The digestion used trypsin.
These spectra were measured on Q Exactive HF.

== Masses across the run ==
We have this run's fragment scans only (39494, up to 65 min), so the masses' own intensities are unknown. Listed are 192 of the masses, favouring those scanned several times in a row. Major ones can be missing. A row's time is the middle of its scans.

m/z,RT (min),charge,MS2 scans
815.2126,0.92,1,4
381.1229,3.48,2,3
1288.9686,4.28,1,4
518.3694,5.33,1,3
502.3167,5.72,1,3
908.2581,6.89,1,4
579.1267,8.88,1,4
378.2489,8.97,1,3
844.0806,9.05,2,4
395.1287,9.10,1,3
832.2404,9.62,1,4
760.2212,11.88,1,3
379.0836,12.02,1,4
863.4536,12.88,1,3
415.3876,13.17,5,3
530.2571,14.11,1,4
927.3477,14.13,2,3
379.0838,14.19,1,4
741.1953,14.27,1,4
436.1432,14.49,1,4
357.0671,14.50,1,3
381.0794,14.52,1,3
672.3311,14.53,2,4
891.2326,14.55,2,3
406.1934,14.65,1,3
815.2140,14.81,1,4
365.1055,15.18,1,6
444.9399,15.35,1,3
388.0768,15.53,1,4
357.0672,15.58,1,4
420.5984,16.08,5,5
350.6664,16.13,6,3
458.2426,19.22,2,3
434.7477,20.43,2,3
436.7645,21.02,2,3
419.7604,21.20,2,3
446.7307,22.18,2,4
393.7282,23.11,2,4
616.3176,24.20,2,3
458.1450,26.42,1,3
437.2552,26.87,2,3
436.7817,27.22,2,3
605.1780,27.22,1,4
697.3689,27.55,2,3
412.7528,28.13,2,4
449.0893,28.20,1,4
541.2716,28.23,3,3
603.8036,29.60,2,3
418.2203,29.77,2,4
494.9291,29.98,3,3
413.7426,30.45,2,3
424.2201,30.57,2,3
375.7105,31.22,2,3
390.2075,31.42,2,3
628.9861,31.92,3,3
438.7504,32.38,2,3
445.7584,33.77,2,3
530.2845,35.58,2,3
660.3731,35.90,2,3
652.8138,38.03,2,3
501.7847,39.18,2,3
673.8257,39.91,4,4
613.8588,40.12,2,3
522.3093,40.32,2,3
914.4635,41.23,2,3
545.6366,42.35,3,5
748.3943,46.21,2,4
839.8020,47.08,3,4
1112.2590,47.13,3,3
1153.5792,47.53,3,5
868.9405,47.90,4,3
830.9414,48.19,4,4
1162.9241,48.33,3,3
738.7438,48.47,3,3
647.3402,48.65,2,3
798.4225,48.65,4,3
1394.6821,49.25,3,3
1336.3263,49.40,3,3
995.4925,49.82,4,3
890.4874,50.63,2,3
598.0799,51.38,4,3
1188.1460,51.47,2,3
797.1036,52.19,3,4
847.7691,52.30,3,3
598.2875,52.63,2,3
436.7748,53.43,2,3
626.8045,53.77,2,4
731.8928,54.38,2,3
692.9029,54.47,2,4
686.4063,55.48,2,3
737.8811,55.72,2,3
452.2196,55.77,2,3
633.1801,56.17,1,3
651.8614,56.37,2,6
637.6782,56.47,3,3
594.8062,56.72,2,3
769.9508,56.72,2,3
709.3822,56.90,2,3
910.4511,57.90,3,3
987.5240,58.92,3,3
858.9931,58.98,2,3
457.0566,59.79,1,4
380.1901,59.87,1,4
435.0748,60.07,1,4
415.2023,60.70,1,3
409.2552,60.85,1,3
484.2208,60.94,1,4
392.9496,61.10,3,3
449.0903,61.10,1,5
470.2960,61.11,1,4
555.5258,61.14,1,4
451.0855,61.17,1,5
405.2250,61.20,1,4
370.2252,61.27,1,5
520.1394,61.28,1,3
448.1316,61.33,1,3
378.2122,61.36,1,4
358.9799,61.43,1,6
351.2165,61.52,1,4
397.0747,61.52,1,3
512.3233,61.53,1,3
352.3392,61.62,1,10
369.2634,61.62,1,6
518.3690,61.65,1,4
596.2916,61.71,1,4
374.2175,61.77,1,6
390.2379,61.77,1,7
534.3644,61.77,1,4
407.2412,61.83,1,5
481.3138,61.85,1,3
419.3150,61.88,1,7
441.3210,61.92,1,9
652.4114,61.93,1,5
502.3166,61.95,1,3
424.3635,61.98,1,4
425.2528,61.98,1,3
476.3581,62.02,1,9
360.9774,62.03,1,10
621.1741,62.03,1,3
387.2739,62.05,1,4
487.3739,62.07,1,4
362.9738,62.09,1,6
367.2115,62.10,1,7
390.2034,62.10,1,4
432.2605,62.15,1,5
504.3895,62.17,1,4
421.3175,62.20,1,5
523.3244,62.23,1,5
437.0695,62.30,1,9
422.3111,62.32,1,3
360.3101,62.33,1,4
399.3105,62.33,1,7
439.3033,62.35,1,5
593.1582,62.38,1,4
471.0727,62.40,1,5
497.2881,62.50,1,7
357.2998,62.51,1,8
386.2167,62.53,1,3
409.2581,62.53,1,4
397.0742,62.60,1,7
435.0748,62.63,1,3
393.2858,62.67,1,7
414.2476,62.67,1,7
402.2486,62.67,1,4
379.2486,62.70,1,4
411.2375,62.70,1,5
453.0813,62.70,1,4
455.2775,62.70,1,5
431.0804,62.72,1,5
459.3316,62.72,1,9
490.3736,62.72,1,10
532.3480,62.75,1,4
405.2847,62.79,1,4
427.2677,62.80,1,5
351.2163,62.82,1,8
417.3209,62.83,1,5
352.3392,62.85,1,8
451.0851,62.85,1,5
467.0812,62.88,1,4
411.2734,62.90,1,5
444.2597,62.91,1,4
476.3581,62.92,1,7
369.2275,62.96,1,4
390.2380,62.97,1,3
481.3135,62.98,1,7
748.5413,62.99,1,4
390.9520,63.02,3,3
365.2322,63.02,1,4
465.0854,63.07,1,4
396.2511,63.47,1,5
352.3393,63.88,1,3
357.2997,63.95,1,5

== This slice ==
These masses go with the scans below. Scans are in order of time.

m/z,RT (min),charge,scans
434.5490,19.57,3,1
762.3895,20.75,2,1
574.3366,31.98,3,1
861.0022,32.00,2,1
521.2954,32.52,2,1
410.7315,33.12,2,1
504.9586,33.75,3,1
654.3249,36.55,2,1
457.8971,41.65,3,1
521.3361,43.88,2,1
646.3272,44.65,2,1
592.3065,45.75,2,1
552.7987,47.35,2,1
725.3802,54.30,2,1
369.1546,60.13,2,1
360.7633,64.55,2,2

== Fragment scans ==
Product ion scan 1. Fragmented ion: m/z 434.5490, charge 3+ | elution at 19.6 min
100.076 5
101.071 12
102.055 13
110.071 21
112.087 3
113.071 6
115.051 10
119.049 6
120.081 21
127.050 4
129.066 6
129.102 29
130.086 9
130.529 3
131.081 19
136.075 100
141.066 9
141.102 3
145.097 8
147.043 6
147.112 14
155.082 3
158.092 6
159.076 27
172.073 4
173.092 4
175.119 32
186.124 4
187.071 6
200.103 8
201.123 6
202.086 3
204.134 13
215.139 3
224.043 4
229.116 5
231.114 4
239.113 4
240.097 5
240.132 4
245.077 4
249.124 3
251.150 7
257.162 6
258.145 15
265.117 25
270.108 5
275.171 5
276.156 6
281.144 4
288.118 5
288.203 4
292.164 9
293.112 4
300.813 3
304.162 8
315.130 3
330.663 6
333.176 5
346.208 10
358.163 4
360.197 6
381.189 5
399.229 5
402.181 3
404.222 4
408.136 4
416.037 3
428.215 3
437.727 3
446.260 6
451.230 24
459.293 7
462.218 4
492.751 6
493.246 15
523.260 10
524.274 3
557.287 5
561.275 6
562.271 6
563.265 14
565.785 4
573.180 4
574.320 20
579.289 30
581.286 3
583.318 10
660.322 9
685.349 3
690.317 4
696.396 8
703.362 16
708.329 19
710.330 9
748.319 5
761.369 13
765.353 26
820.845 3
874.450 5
Marked peaks:
m/z 175.119: y1 +R
m/z 360.197: y3 +GQ
m/z 523.260: y4 +Y
m/z 660.322: y5 +H
m/z 330.663: y5^2
m/z 761.369: y6 +T
m/z 381.189: y6^2
m/z 874.450: y7 +L
m/z 437.727: y7^2
m/z 565.785: y10^2 +GAQ
m/z 115.051: b2 +GG
m/z 172.073: b3 +G
m/z 158.092: y1-NH3
m/z 492.751: y8-H2O^2
m/z 493.246: y8-NH3^2
m/z 101.071: Imm-Q
m/z 110.071: Imm-H
m/z 112.087: Imm-R-NH3
m/z 136.075: Imm-Y
Candidates, best first: {"GGGGAQLTHYGQR": "99%"}
Looks chimeric with: TGEQFER (2+, m/z 433.70): b2 159.076, b3 288.118, y2 304.162, y3 451.230, y4 579.289, y5 708.329, y6 765.353

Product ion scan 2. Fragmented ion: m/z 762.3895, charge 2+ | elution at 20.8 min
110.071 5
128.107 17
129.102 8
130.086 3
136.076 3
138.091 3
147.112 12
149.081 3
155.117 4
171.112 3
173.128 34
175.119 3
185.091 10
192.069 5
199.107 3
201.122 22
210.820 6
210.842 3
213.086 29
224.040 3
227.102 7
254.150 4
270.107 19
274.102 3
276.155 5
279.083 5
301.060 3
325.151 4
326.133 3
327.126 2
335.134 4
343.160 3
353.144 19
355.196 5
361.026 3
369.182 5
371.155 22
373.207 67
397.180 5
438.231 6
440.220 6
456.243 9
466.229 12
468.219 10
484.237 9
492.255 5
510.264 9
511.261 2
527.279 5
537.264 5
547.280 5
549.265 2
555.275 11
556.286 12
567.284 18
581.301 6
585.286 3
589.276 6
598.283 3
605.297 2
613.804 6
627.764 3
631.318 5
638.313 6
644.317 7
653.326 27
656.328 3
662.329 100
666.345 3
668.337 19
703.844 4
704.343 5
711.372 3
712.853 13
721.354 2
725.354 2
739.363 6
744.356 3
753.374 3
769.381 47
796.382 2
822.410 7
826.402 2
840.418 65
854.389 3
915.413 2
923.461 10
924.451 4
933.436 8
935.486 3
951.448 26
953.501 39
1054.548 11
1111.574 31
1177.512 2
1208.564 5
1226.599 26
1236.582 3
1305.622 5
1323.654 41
Marked peaks:
m/z 147.112: y1 +K
m/z 276.155: y2 +E
m/z 373.207: y3 +P
m/z 510.264: y4 +H
m/z 567.284: y5 +G
m/z 668.337: y6 +T
m/z 769.381: y7 +T
m/z 840.418: y8 +A
m/z 953.501: y9 +L
m/z 1054.548: y10 +T
m/z 1111.574: y11 +G
m/z 556.286: y11^2
m/z 1226.599: y12 +N[+0.9840]
m/z 613.804: y12^2
m/z 1323.654: y13 +P
m/z 662.329: y13^2
m/z 712.853: y14^2 +T
m/z 201.122: b2 +VT
m/z 129.102: y1-H2O
m/z 130.086: y1-NH3
m/z 355.196: y3-H2O
m/z 492.255: y4-H2O
m/z 822.410: y8-H2O
m/z 935.486: y9-H2O
m/z 547.280: y11-H2O^2
m/z 605.297: y12-NH3^2
m/z 653.326: y13-H2O^2
m/z 703.844: y14-H2O^2
m/z 704.343: y14-NH3^2
m/z 666.345: b7-H2O
m/z 173.128: a2
m/z 753.374: p-H2O^2
m/z 171.112: int. TP-CO
m/z 185.091: int. PN[+0.9840]-CO
m/z 199.107: int. TP
m/z 213.086: int. PN[+0.9840]
m/z 227.102: int. PE
m/z 270.107: int. PN[+0.9840]G
m/z 274.102: int. N[+0.9840]GT
m/z 371.155: int. TPN[+0.9840]G
m/z 397.180: int. TTGH
m/z 484.237: int. PN[+0.9840]GTL
m/z 555.275: int. PN[+0.9840]GTLA
m/z 110.071: Imm-H
Candidates, best first: {"VTPN[+0.9840]GTLATTGHPEK": "99%"}

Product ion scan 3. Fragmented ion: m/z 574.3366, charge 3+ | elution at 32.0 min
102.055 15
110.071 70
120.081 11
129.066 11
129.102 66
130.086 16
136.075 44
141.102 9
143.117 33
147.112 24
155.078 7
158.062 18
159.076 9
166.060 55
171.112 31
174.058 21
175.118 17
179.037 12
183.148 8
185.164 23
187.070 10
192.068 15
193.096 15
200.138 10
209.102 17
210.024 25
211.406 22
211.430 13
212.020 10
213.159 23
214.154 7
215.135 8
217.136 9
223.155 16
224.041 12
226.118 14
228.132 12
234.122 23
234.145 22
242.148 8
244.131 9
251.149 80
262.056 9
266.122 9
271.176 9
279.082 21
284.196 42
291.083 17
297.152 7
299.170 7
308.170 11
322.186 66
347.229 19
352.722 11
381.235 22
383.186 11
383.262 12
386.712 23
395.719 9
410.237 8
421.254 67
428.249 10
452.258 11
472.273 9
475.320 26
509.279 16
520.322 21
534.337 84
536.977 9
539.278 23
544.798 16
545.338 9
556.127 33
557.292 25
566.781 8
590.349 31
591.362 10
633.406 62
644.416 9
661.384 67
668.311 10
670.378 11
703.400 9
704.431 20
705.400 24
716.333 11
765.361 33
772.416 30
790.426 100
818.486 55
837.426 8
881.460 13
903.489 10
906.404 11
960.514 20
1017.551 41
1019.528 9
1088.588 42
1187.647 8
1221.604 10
Marked peaks:
m/z 147.112: y1 +K
m/z 234.145: y2 +S
m/z 347.229: y3 +L
m/z 475.320: y4 +K
m/z 590.349: y5 +D
m/z 661.384: y6 +A
m/z 790.426: y7 +E
m/z 395.719: y7^2
m/z 452.258: y8^2 +I
m/z 1017.551: y10 +GG
m/z 509.279: y10^2
m/z 1088.588: y11 +A
m/z 544.798: y11^2
m/z 1187.647: y12 +V
m/z 251.149: b2 +IH
m/z 322.186: b3 +A
m/z 421.254: b4 +V
m/z 534.337: b5 +L
m/z 633.406: b6 +V
m/z 352.722: b7^2 +A
m/z 381.235: b8^2 +G
m/z 818.486: b9 +G
m/z 129.102: y1-H2O
m/z 130.086: y1-NH3
m/z 772.416: y7-H2O
m/z 386.712: y7-H2O^2
m/z 223.155: a2
m/z 129.066: int. AG
m/z 143.117: int. AV-CO
m/z 159.076: int. AD-CO
m/z 171.112: int. AV
m/z 185.164: int. VL-CO
m/z 187.070: int. AD
m/z 209.102: int. HA
m/z 213.159: int. VL
m/z 228.132: int. VAG
m/z 284.196: int. AVL
m/z 299.170: int. AGGI
m/z 308.170: int. HAV
m/z 383.262: int. AVLV
m/z 428.249: int. ADKL
m/z 102.055: Imm-E
m/z 110.071: Imm-H
Candidates, best first: {"IHAVLVAGGIEADKLSK": "99%"}

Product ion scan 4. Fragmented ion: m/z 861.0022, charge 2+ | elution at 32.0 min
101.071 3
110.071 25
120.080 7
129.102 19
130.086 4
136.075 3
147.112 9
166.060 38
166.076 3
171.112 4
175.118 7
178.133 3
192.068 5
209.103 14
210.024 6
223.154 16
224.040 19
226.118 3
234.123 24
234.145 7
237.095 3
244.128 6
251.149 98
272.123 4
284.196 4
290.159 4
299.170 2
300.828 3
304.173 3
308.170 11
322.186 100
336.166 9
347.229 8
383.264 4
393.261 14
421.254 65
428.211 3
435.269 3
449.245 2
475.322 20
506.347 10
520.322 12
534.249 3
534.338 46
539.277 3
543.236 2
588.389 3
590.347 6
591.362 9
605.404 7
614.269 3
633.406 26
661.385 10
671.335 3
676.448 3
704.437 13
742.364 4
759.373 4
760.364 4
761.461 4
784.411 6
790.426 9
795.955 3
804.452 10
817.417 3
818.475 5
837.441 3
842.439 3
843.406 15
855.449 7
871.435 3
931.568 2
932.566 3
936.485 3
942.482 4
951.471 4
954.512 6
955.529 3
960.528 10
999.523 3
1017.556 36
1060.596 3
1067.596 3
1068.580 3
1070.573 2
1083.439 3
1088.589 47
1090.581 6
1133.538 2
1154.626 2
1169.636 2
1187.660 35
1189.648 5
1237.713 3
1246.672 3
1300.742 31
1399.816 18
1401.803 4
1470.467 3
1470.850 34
The same neutral mass as scan 3, in a different charge state and at about the same time. The peaks in common include scan 3's y3, y4, y5, y6, y7, y10, y11 and y12.
Marked peaks:
m/z 147.112: y1 +K
m/z 234.145: y2 +S
m/z 347.229: y3 +L
m/z 475.322: y4 +K
m/z 590.347: y5 +D
m/z 661.385: y6 +A
m/z 790.426: y7 +E
m/z 960.528: y9 +GI
m/z 1017.556: y10 +G
m/z 1088.589: y11 +A
m/z 1187.660: y12 +V
m/z 1300.742: y13 +L
m/z 1399.816: y14 +V
m/z 1470.850: y15 +A
m/z 804.452: y16^2 +H
m/z 251.149: b2 +IH
m/z 322.186: b3 +A
m/z 421.254: b4 +V
m/z 534.338: b5 +L
m/z 633.406: b6 +V
m/z 704.437: b7 +A
m/z 761.461: b8 +G
m/z 931.568: b10 +GI
m/z 1246.672: b13 +EAD
m/z 129.102: y1-H2O
m/z 130.086: y1-NH3
m/z 1070.573: y11-H2O
m/z 1169.636: y12-H2O
m/z 304.173: b3-H2O
m/z 223.154: a2
m/z 393.261: a4
m/z 676.448: a7
m/z 171.112: int. AV
m/z 209.103: int. HA
m/z 244.128: int. DK
m/z 284.196: int. AVL
m/z 299.170: int. AGGI
m/z 308.170: int. HAV
m/z 383.264: int. AVLV
m/z 110.071: Imm-H
Candidates, best first: {"IHAVLVAGGIEADKLSK": "99%"}

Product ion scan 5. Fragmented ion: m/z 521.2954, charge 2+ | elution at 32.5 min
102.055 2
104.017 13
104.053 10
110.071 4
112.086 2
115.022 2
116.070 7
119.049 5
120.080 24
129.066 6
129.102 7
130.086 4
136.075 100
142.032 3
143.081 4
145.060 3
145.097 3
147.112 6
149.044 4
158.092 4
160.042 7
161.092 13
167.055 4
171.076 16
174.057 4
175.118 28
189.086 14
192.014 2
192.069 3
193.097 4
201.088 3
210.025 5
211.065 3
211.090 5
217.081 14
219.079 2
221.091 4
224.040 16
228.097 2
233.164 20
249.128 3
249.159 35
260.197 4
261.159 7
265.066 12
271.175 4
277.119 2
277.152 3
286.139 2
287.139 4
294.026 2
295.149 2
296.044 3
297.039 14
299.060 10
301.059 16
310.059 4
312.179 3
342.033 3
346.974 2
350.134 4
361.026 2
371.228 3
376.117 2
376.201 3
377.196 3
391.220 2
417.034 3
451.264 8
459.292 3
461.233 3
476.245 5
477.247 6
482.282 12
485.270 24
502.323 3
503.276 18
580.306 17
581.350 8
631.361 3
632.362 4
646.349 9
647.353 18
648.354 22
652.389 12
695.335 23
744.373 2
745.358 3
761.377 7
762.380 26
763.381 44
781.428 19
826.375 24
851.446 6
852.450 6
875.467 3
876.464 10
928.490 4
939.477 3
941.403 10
Marked peaks:
m/z 175.118: y1 +R
m/z 312.179: y2 +H
m/z 482.282: y4 +GL
m/z 581.350: y5 +V
m/z 652.389: y6 +A
m/z 781.428: y7 +E
m/z 391.220: y7^2
m/z 928.490: y8 +F
m/z 261.159: b2 +LF
m/z 461.233: b4 +EA
m/z 158.092: y1-NH3
m/z 295.149: y2-NH3
m/z 233.164: a2
m/z 102.055: Imm-E
m/z 110.071: Imm-H
m/z 112.086: Imm-R-NH3
m/z 120.080: Imm-F
Candidates, best first: {"LFEAVGLHR": "99%"}
Looks chimeric with: TDMDEYIR (2+, m/z 521.73): b2 217.081, y3 451.264, y4 580.306, y5 695.335, y6 826.375, y7 941.403

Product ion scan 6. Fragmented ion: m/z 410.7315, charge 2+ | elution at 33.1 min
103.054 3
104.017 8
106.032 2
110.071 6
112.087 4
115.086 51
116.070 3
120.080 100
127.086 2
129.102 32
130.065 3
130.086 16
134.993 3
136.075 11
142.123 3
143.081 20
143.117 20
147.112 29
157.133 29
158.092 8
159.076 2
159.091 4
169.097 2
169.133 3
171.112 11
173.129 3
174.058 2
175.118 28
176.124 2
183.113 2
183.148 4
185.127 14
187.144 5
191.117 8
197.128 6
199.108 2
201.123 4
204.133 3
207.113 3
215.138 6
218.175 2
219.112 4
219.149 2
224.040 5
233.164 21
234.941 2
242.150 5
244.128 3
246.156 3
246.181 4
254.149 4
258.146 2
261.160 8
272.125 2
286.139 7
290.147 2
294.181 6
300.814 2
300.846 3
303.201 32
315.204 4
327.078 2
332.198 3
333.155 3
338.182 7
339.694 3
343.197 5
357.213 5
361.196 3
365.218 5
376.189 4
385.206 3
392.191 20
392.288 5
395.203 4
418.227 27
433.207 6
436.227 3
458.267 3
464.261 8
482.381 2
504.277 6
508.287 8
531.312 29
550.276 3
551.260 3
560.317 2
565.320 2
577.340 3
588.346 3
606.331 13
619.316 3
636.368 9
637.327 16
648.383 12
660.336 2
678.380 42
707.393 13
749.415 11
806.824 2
Marked peaks:
m/z 147.112: y1 +K
m/z 246.181: y2 +V
m/z 303.201: y3 +G
m/z 418.227: y4 +D
m/z 531.312: y5 +L
m/z 678.380: y6 +F
m/z 339.694: y6^2
m/z 749.415: y7 +A
m/z 143.081: b2 +AA
m/z 290.147: b3 +F
m/z 129.102: y1-H2O
m/z 130.086: y1-NH3
m/z 115.086: a2
m/z 191.117: int. AF-CO
m/z 219.112: int. AF
m/z 233.164: int. FL-CO
m/z 261.160: int. FL
m/z 272.125: int. DGV
m/z 286.139: int. LDG
m/z 332.198: int. AFL
m/z 385.206: int. LDGV
m/z 433.207: int. FLDG
m/z 120.080: Imm-F
Candidates, best first: {"AAFLDGVK": "99%"}

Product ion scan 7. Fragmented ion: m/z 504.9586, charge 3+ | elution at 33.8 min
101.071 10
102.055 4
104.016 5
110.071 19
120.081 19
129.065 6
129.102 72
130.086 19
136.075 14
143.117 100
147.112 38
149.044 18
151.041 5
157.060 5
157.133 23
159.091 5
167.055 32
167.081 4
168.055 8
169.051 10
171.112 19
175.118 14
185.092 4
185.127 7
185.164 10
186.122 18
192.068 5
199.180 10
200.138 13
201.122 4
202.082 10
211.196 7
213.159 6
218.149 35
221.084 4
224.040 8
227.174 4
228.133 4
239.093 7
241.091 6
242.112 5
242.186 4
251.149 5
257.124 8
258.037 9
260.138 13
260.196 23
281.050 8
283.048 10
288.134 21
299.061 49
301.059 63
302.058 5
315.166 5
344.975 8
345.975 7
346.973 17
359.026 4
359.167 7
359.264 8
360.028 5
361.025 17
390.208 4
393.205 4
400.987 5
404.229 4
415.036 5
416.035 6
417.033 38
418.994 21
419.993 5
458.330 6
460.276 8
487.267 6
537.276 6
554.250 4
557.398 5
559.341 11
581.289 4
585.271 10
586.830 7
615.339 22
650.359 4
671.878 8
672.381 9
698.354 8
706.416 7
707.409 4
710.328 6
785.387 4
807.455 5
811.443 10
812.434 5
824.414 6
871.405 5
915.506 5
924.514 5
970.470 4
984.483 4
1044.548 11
Marked peaks:
m/z 147.112: y1 +K
m/z 260.196: y2 +I
m/z 359.264: y3 +V
m/z 458.330: y4 +V
m/z 557.398: y5 +V
m/z 915.506: y8 +QDD
m/z 1044.548: y9 +E
m/z 586.830: y10^2 +K
m/z 615.339: y11^2 +G
m/z 671.878: y12^2 +I
m/z 171.112: b2 +GL
m/z 129.102: y1-H2O
m/z 130.086: y1-NH3
m/z 242.186: y2-H2O
m/z 824.414: b8-NH3
m/z 143.117: a2
m/z 315.166: int. GKE
m/z 101.071: Imm-Q
m/z 102.055: Imm-E
m/z 672.381: y12^2+i
Candidates, best first: {"GLIGKEQDDVVVIK": "99%"}

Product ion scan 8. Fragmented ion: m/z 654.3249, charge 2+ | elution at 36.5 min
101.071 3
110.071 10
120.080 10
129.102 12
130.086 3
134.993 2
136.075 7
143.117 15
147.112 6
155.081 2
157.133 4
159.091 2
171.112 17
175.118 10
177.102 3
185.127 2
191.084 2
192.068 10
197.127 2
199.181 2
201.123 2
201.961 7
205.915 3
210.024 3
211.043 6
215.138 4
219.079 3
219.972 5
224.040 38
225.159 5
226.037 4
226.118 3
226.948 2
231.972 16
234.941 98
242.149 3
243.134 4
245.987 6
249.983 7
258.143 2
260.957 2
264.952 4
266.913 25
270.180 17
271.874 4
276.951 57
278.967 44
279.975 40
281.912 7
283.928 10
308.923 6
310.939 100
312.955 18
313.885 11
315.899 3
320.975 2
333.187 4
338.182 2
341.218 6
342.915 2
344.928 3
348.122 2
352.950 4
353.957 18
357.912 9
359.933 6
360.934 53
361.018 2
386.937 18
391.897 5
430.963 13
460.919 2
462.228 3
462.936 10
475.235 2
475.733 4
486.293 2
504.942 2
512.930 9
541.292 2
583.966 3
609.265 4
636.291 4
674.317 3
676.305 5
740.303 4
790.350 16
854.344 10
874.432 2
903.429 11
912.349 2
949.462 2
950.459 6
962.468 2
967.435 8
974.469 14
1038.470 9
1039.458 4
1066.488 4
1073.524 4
Marked peaks:
m/z 175.118: y1 +R
m/z 333.187: y3 +GT
m/z 462.228: y4 +E
m/z 609.265: y5 +M[+15.9949]
m/z 740.303: y6 +M
m/z 854.344: y7 +N
m/z 967.435: y8 +L
m/z 1038.470: y9 +A
m/z 171.112: b2 +GL
m/z 270.180: b3 +V
m/z 341.218: b4 +A
m/z 676.305: y6-CH4SO
m/z 790.350: y7-CH4SO
m/z 903.429: y8-CH4SO
m/z 974.469: y9-CH4SO
m/z 143.117: a2
Candidates, best first: {"GLVALNMM[+15.9949]EGTR": "85%"}

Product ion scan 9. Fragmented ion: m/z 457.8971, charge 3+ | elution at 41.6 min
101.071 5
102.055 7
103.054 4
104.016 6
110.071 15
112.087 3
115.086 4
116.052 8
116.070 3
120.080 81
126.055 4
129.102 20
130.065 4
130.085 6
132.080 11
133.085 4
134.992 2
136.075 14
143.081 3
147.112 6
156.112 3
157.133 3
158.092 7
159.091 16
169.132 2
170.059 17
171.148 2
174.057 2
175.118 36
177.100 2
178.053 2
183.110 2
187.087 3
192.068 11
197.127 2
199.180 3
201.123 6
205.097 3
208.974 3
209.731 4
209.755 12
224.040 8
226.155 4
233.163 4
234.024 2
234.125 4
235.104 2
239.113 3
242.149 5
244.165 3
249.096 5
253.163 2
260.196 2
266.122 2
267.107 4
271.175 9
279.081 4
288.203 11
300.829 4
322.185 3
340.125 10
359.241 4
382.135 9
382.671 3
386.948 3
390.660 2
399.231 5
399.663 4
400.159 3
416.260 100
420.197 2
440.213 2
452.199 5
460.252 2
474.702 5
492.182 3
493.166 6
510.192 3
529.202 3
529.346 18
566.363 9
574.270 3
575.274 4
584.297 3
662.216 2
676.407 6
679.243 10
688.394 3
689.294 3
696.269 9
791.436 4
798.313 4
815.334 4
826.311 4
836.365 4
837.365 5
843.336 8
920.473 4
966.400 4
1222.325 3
Marked peaks:
m/z 175.118: y1 +R
m/z 288.203: y2 +L
m/z 359.241: y3 +A
m/z 416.260: y4 +G
m/z 529.346: y5 +L
m/z 676.407: y6 +F
m/z 791.436: y7 +D
m/z 920.473: y8 +E
m/z 452.199: b3 +WQH
m/z 696.269: b5 +ED
m/z 843.336: b6 +F
m/z 158.092: y1-NH3
m/z 271.175: y2-NH3
m/z 399.231: y4-NH3
m/z 584.297: y10-H2O^2
m/z 679.243: b5-NH3
m/z 340.125: b5-NH3^2
m/z 826.311: b6-NH3
m/z 239.113: int. HE-CO
m/z 242.149: int. LGA
m/z 249.096: int. HE-H2O
m/z 266.122: int. QH
m/z 267.107: int. HE
m/z 382.135: int. HED
m/z 510.192: int. QHED
m/z 529.202: int. HEDF
m/z 101.071: Imm-Q
m/z 102.055: Imm-E
m/z 110.071: Imm-H
m/z 112.087: Imm-R-NH3
m/z 120.080: Imm-F
m/z 159.091: Imm-W
Candidates, best first: {"WQHEDFLGALR": "75%", "WQHEDFLGAIR": "25%"}
The I/L forms fit the peaks equally well.

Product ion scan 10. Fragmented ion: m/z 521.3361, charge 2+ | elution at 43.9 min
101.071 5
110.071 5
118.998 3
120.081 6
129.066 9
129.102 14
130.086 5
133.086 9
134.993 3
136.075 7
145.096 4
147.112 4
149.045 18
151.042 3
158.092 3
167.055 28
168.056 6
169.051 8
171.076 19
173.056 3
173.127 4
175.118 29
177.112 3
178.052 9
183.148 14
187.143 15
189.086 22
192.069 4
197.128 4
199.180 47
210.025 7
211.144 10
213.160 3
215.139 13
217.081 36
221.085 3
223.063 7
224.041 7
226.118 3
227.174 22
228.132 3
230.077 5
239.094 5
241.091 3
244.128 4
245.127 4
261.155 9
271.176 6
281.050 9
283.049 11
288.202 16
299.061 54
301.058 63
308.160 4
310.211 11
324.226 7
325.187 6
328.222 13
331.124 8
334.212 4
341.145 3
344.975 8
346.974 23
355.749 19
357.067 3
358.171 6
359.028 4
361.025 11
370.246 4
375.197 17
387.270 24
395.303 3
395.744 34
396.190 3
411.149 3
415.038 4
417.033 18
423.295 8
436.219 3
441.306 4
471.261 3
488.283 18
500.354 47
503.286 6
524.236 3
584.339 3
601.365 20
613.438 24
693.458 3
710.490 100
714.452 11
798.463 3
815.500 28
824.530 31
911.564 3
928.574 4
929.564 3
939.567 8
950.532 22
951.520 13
Marked peaks:
m/z 147.112: y1 +K
m/z 261.155: y2 +N
m/z 375.197: y3 +N
m/z 488.283: y4 +L
m/z 601.365: y5 +L
m/z 714.452: y6 +L
m/z 815.500: y7 +T
m/z 928.574: y8 +L
m/z 227.174: b2 +IL
m/z 328.222: b3 +T
m/z 441.306: b4 +L
m/z 129.102: y1-H2O
m/z 130.086: y1-NH3
m/z 244.128: y2-NH3
m/z 358.171: y3-NH3
m/z 471.261: y4-NH3
m/z 584.339: y5-NH3
m/z 798.463: y7-NH3
m/z 911.564: y8-NH3
m/z 310.211: b3-H2O
m/z 423.295: b4-H2O
m/z 199.180: a2
Candidates, best first: {"ILTLLLNNK": "99%"}
Looks chimeric with: TDNPLLVLR (2+, m/z 520.81): y1 175.118, b2 217.081, y2 288.202, b3 331.124, y3 387.270, y4 500.354, y5 613.438, y6 710.490, y7 824.530

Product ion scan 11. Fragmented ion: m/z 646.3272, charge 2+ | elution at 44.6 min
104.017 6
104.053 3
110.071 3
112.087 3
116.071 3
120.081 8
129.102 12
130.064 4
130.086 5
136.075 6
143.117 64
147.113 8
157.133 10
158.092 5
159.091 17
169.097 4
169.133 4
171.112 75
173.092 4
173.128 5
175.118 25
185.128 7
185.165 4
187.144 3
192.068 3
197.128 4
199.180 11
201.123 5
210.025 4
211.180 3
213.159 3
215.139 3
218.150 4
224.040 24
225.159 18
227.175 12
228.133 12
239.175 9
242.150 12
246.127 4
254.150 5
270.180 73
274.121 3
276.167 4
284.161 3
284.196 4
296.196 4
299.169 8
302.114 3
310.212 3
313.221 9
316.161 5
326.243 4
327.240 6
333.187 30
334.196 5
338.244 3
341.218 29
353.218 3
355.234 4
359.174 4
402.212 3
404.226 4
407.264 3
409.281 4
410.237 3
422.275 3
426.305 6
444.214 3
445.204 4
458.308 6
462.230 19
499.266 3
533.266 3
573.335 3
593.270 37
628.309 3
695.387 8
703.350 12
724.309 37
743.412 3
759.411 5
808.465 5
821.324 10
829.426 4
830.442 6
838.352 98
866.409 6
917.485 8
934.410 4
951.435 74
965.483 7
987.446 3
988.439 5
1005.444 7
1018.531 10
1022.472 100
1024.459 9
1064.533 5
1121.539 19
Relative to scan 8, this peptide measures about 16.00 Da lighter. Recurring here: that scan's b2, b3, b4, y1, y3 and y4. Moved by the same mass: that scan's y5 to 593.270, y6 to 724.309, y7 to 838.352, y8 to 951.435, y9 to 1022.472.
Marked peaks:
m/z 175.118: y1 +R
m/z 276.167: y2 +T
m/z 333.187: y3 +G
m/z 462.230: y4 +E
m/z 593.270: y5 +M
m/z 724.309: y6 +M
m/z 838.352: y7 +N
m/z 951.435: y8 +L
m/z 1022.472: y9 +A
m/z 1121.539: y10 +V
m/z 171.112: b2 +GL
m/z 270.180: b3 +V
m/z 341.218: b4 +A
m/z 158.092: y1-NH3
m/z 316.161: y3-NH3
m/z 444.214: y4-H2O
m/z 445.204: y4-NH3
m/z 821.324: y7-NH3
m/z 934.410: y8-NH3
m/z 1005.444: y9-NH3
m/z 143.117: a2
m/z 313.221: a4
m/z 157.133: int. AL-CO
m/z 185.128: int. AL
m/z 185.165: int. LV-CO
m/z 213.159: int. LV
m/z 228.133: int. LN
m/z 284.196: int. LVA
m/z 299.169: int. ALN
m/z 359.174: int. LNM
m/z 104.053: Imm-M
m/z 112.087: Imm-R-NH3
Candidates, best first: {"GLVALNMMEGTR": "99%"}

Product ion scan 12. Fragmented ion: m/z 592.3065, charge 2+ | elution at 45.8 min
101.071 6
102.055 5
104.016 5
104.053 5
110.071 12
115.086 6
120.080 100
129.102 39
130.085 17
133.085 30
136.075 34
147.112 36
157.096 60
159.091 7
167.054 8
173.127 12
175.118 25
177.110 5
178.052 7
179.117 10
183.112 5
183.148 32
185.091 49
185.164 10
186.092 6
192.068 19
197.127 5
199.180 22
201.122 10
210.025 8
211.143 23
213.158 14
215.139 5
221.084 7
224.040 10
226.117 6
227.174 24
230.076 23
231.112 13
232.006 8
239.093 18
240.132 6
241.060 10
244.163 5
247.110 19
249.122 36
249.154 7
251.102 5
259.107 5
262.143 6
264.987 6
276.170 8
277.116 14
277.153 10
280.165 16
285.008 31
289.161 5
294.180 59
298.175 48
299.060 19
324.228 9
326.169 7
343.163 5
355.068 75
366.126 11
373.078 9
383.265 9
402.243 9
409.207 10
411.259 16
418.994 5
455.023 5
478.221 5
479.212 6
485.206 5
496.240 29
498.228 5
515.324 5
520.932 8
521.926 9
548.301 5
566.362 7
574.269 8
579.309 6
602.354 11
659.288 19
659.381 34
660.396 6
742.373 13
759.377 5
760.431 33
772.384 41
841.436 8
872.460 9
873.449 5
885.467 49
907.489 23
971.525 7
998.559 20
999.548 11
Marked peaks:
m/z 175.118: y1 +R
m/z 289.161: y2 +N
m/z 402.243: y3 +L
m/z 515.324: y4 +L
m/z 602.354: y5 +S
m/z 659.381: y6 +G
m/z 760.431: y7 +T
m/z 907.489: y8 +F
m/z 277.116: b2 +EF
m/z 259.107: b2-H2O
m/z 102.055: a1
m/z 249.122: a2
m/z 120.080: Imm-F
Candidates, best first: {"EFFTGSLLNR": "99%"}
Looks chimeric with: SPILLYSDFK (2+, m/z 591.82): y1 147.112, b2 185.091, y2 294.180, b3 298.175, y3 409.207, b4 411.259, y4 496.240, y6 772.384, y7 885.467

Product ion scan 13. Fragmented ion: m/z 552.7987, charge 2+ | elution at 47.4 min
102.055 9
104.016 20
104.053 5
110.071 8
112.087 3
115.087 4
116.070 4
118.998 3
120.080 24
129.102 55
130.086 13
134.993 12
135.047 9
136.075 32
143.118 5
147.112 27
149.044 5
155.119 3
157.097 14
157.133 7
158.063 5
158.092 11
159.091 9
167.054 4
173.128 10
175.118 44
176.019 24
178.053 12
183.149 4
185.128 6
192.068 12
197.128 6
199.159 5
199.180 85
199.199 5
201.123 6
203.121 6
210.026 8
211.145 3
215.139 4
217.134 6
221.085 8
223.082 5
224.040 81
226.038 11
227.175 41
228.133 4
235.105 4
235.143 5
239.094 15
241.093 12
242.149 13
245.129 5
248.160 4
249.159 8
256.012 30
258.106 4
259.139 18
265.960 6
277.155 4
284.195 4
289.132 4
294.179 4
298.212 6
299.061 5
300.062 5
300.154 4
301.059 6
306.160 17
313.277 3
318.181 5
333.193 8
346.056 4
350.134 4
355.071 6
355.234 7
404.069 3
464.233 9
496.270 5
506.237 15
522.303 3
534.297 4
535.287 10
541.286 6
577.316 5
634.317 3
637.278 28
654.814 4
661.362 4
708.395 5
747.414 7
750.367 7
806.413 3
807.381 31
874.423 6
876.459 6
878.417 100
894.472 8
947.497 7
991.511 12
Marked peaks:
m/z 175.118: y1 +R
m/z 306.160: y2 +M
m/z 506.237: y4 +AE
m/z 637.278: y5 +M
m/z 750.367: y6 +L
m/z 807.381: y7 +G
m/z 878.417: y8 +A
m/z 991.511: y9 +L
m/z 227.175: b2 +LL
m/z 298.212: b3 +A
m/z 355.234: b4 +G
m/z 158.092: y1-NH3
m/z 289.132: y2-NH3
m/z 199.180: a2
m/z 242.149: int. LAG
m/z 102.055: Imm-E
m/z 104.053: Imm-M
m/z 112.087: Imm-R-NH3
Candidates, best first: {"LLAGLMAEMR": "99%"}
Looks chimeric with: GVAGEILMWK (2+, m/z 552.30): y1 147.112, b2 157.097, b3 228.133, y2 333.193, y3 464.233, y4 577.316, y7 876.459, y8 947.497

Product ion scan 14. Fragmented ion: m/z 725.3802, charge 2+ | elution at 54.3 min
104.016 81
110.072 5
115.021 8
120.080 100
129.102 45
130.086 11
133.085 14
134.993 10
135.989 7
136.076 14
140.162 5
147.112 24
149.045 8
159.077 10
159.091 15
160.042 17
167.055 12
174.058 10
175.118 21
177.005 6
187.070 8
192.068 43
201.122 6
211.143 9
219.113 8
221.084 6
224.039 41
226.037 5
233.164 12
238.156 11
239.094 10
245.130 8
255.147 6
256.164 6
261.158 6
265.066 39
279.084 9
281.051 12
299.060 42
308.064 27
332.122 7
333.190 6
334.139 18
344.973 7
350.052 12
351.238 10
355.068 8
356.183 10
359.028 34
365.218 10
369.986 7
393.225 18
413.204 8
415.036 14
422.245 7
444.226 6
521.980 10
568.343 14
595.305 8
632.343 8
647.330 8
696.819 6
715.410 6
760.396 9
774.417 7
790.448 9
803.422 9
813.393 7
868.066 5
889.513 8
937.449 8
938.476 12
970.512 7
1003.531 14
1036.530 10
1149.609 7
Marked peaks:
m/z 147.112: y1 +K
m/z 333.190: y2 +W
m/z 647.330: y4 +WQ
m/z 760.396: y5 +I
m/z 1003.531: y7 +DK
m/z 632.343: y9^2 +FI
m/z 187.070: b2 +DA
m/z 334.139: b3 +F
m/z 803.422: b7
m/z 129.102: y1-H2O
m/z 130.086: y1-NH3
m/z 444.226: y3-NH3
m/z 159.077: a2
m/z 120.080: Imm-F
m/z 159.091: Imm-W
Candidates, best first: {"DAFIDKIWQWK": "99%"}

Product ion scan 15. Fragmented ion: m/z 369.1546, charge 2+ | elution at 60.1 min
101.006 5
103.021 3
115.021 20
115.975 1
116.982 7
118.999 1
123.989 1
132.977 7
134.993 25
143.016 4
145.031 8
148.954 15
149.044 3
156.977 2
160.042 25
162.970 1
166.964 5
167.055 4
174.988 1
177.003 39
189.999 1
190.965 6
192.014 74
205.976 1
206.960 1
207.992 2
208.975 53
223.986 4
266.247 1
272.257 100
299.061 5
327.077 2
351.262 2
Marked peaks: none made
Candidates, best first: unassigned

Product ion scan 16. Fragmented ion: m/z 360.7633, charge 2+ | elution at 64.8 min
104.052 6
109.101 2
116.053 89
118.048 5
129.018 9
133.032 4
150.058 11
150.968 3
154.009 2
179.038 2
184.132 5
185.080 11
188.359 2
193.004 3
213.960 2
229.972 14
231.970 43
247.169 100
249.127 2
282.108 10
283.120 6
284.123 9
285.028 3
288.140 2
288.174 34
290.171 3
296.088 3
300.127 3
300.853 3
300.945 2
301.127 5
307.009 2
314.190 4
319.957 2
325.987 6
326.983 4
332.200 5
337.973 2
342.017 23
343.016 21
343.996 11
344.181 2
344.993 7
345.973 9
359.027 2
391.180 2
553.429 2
Marked peaks: none made
Candidates, best first: no peptide assigned

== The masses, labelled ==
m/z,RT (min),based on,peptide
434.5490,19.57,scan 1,GGGGAQLTHYGQR
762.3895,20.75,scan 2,VTPN[+0.9840]GTLATTGHPEK
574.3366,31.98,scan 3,IHAVLVAGGIEADKLSK
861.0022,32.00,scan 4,IHAVLVAGGIEADKLSK
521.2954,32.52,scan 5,LFEAVGLHR
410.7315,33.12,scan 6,AAFLDGVK
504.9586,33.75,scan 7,GLIGKEQDDVVVIK
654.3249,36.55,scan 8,GLVALNMM[+15.9949]EGTR
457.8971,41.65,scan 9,WQHEDFLGALR (I or L uncertain)
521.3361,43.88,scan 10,ILTLLLNNK
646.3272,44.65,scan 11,GLVALNMMEGTR
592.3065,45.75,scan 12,EFFTGSLLNR
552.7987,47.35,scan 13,LLAGLMAEMR
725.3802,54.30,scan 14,DAFIDKIWQWK
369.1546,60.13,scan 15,not assigned
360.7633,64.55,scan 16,not assigned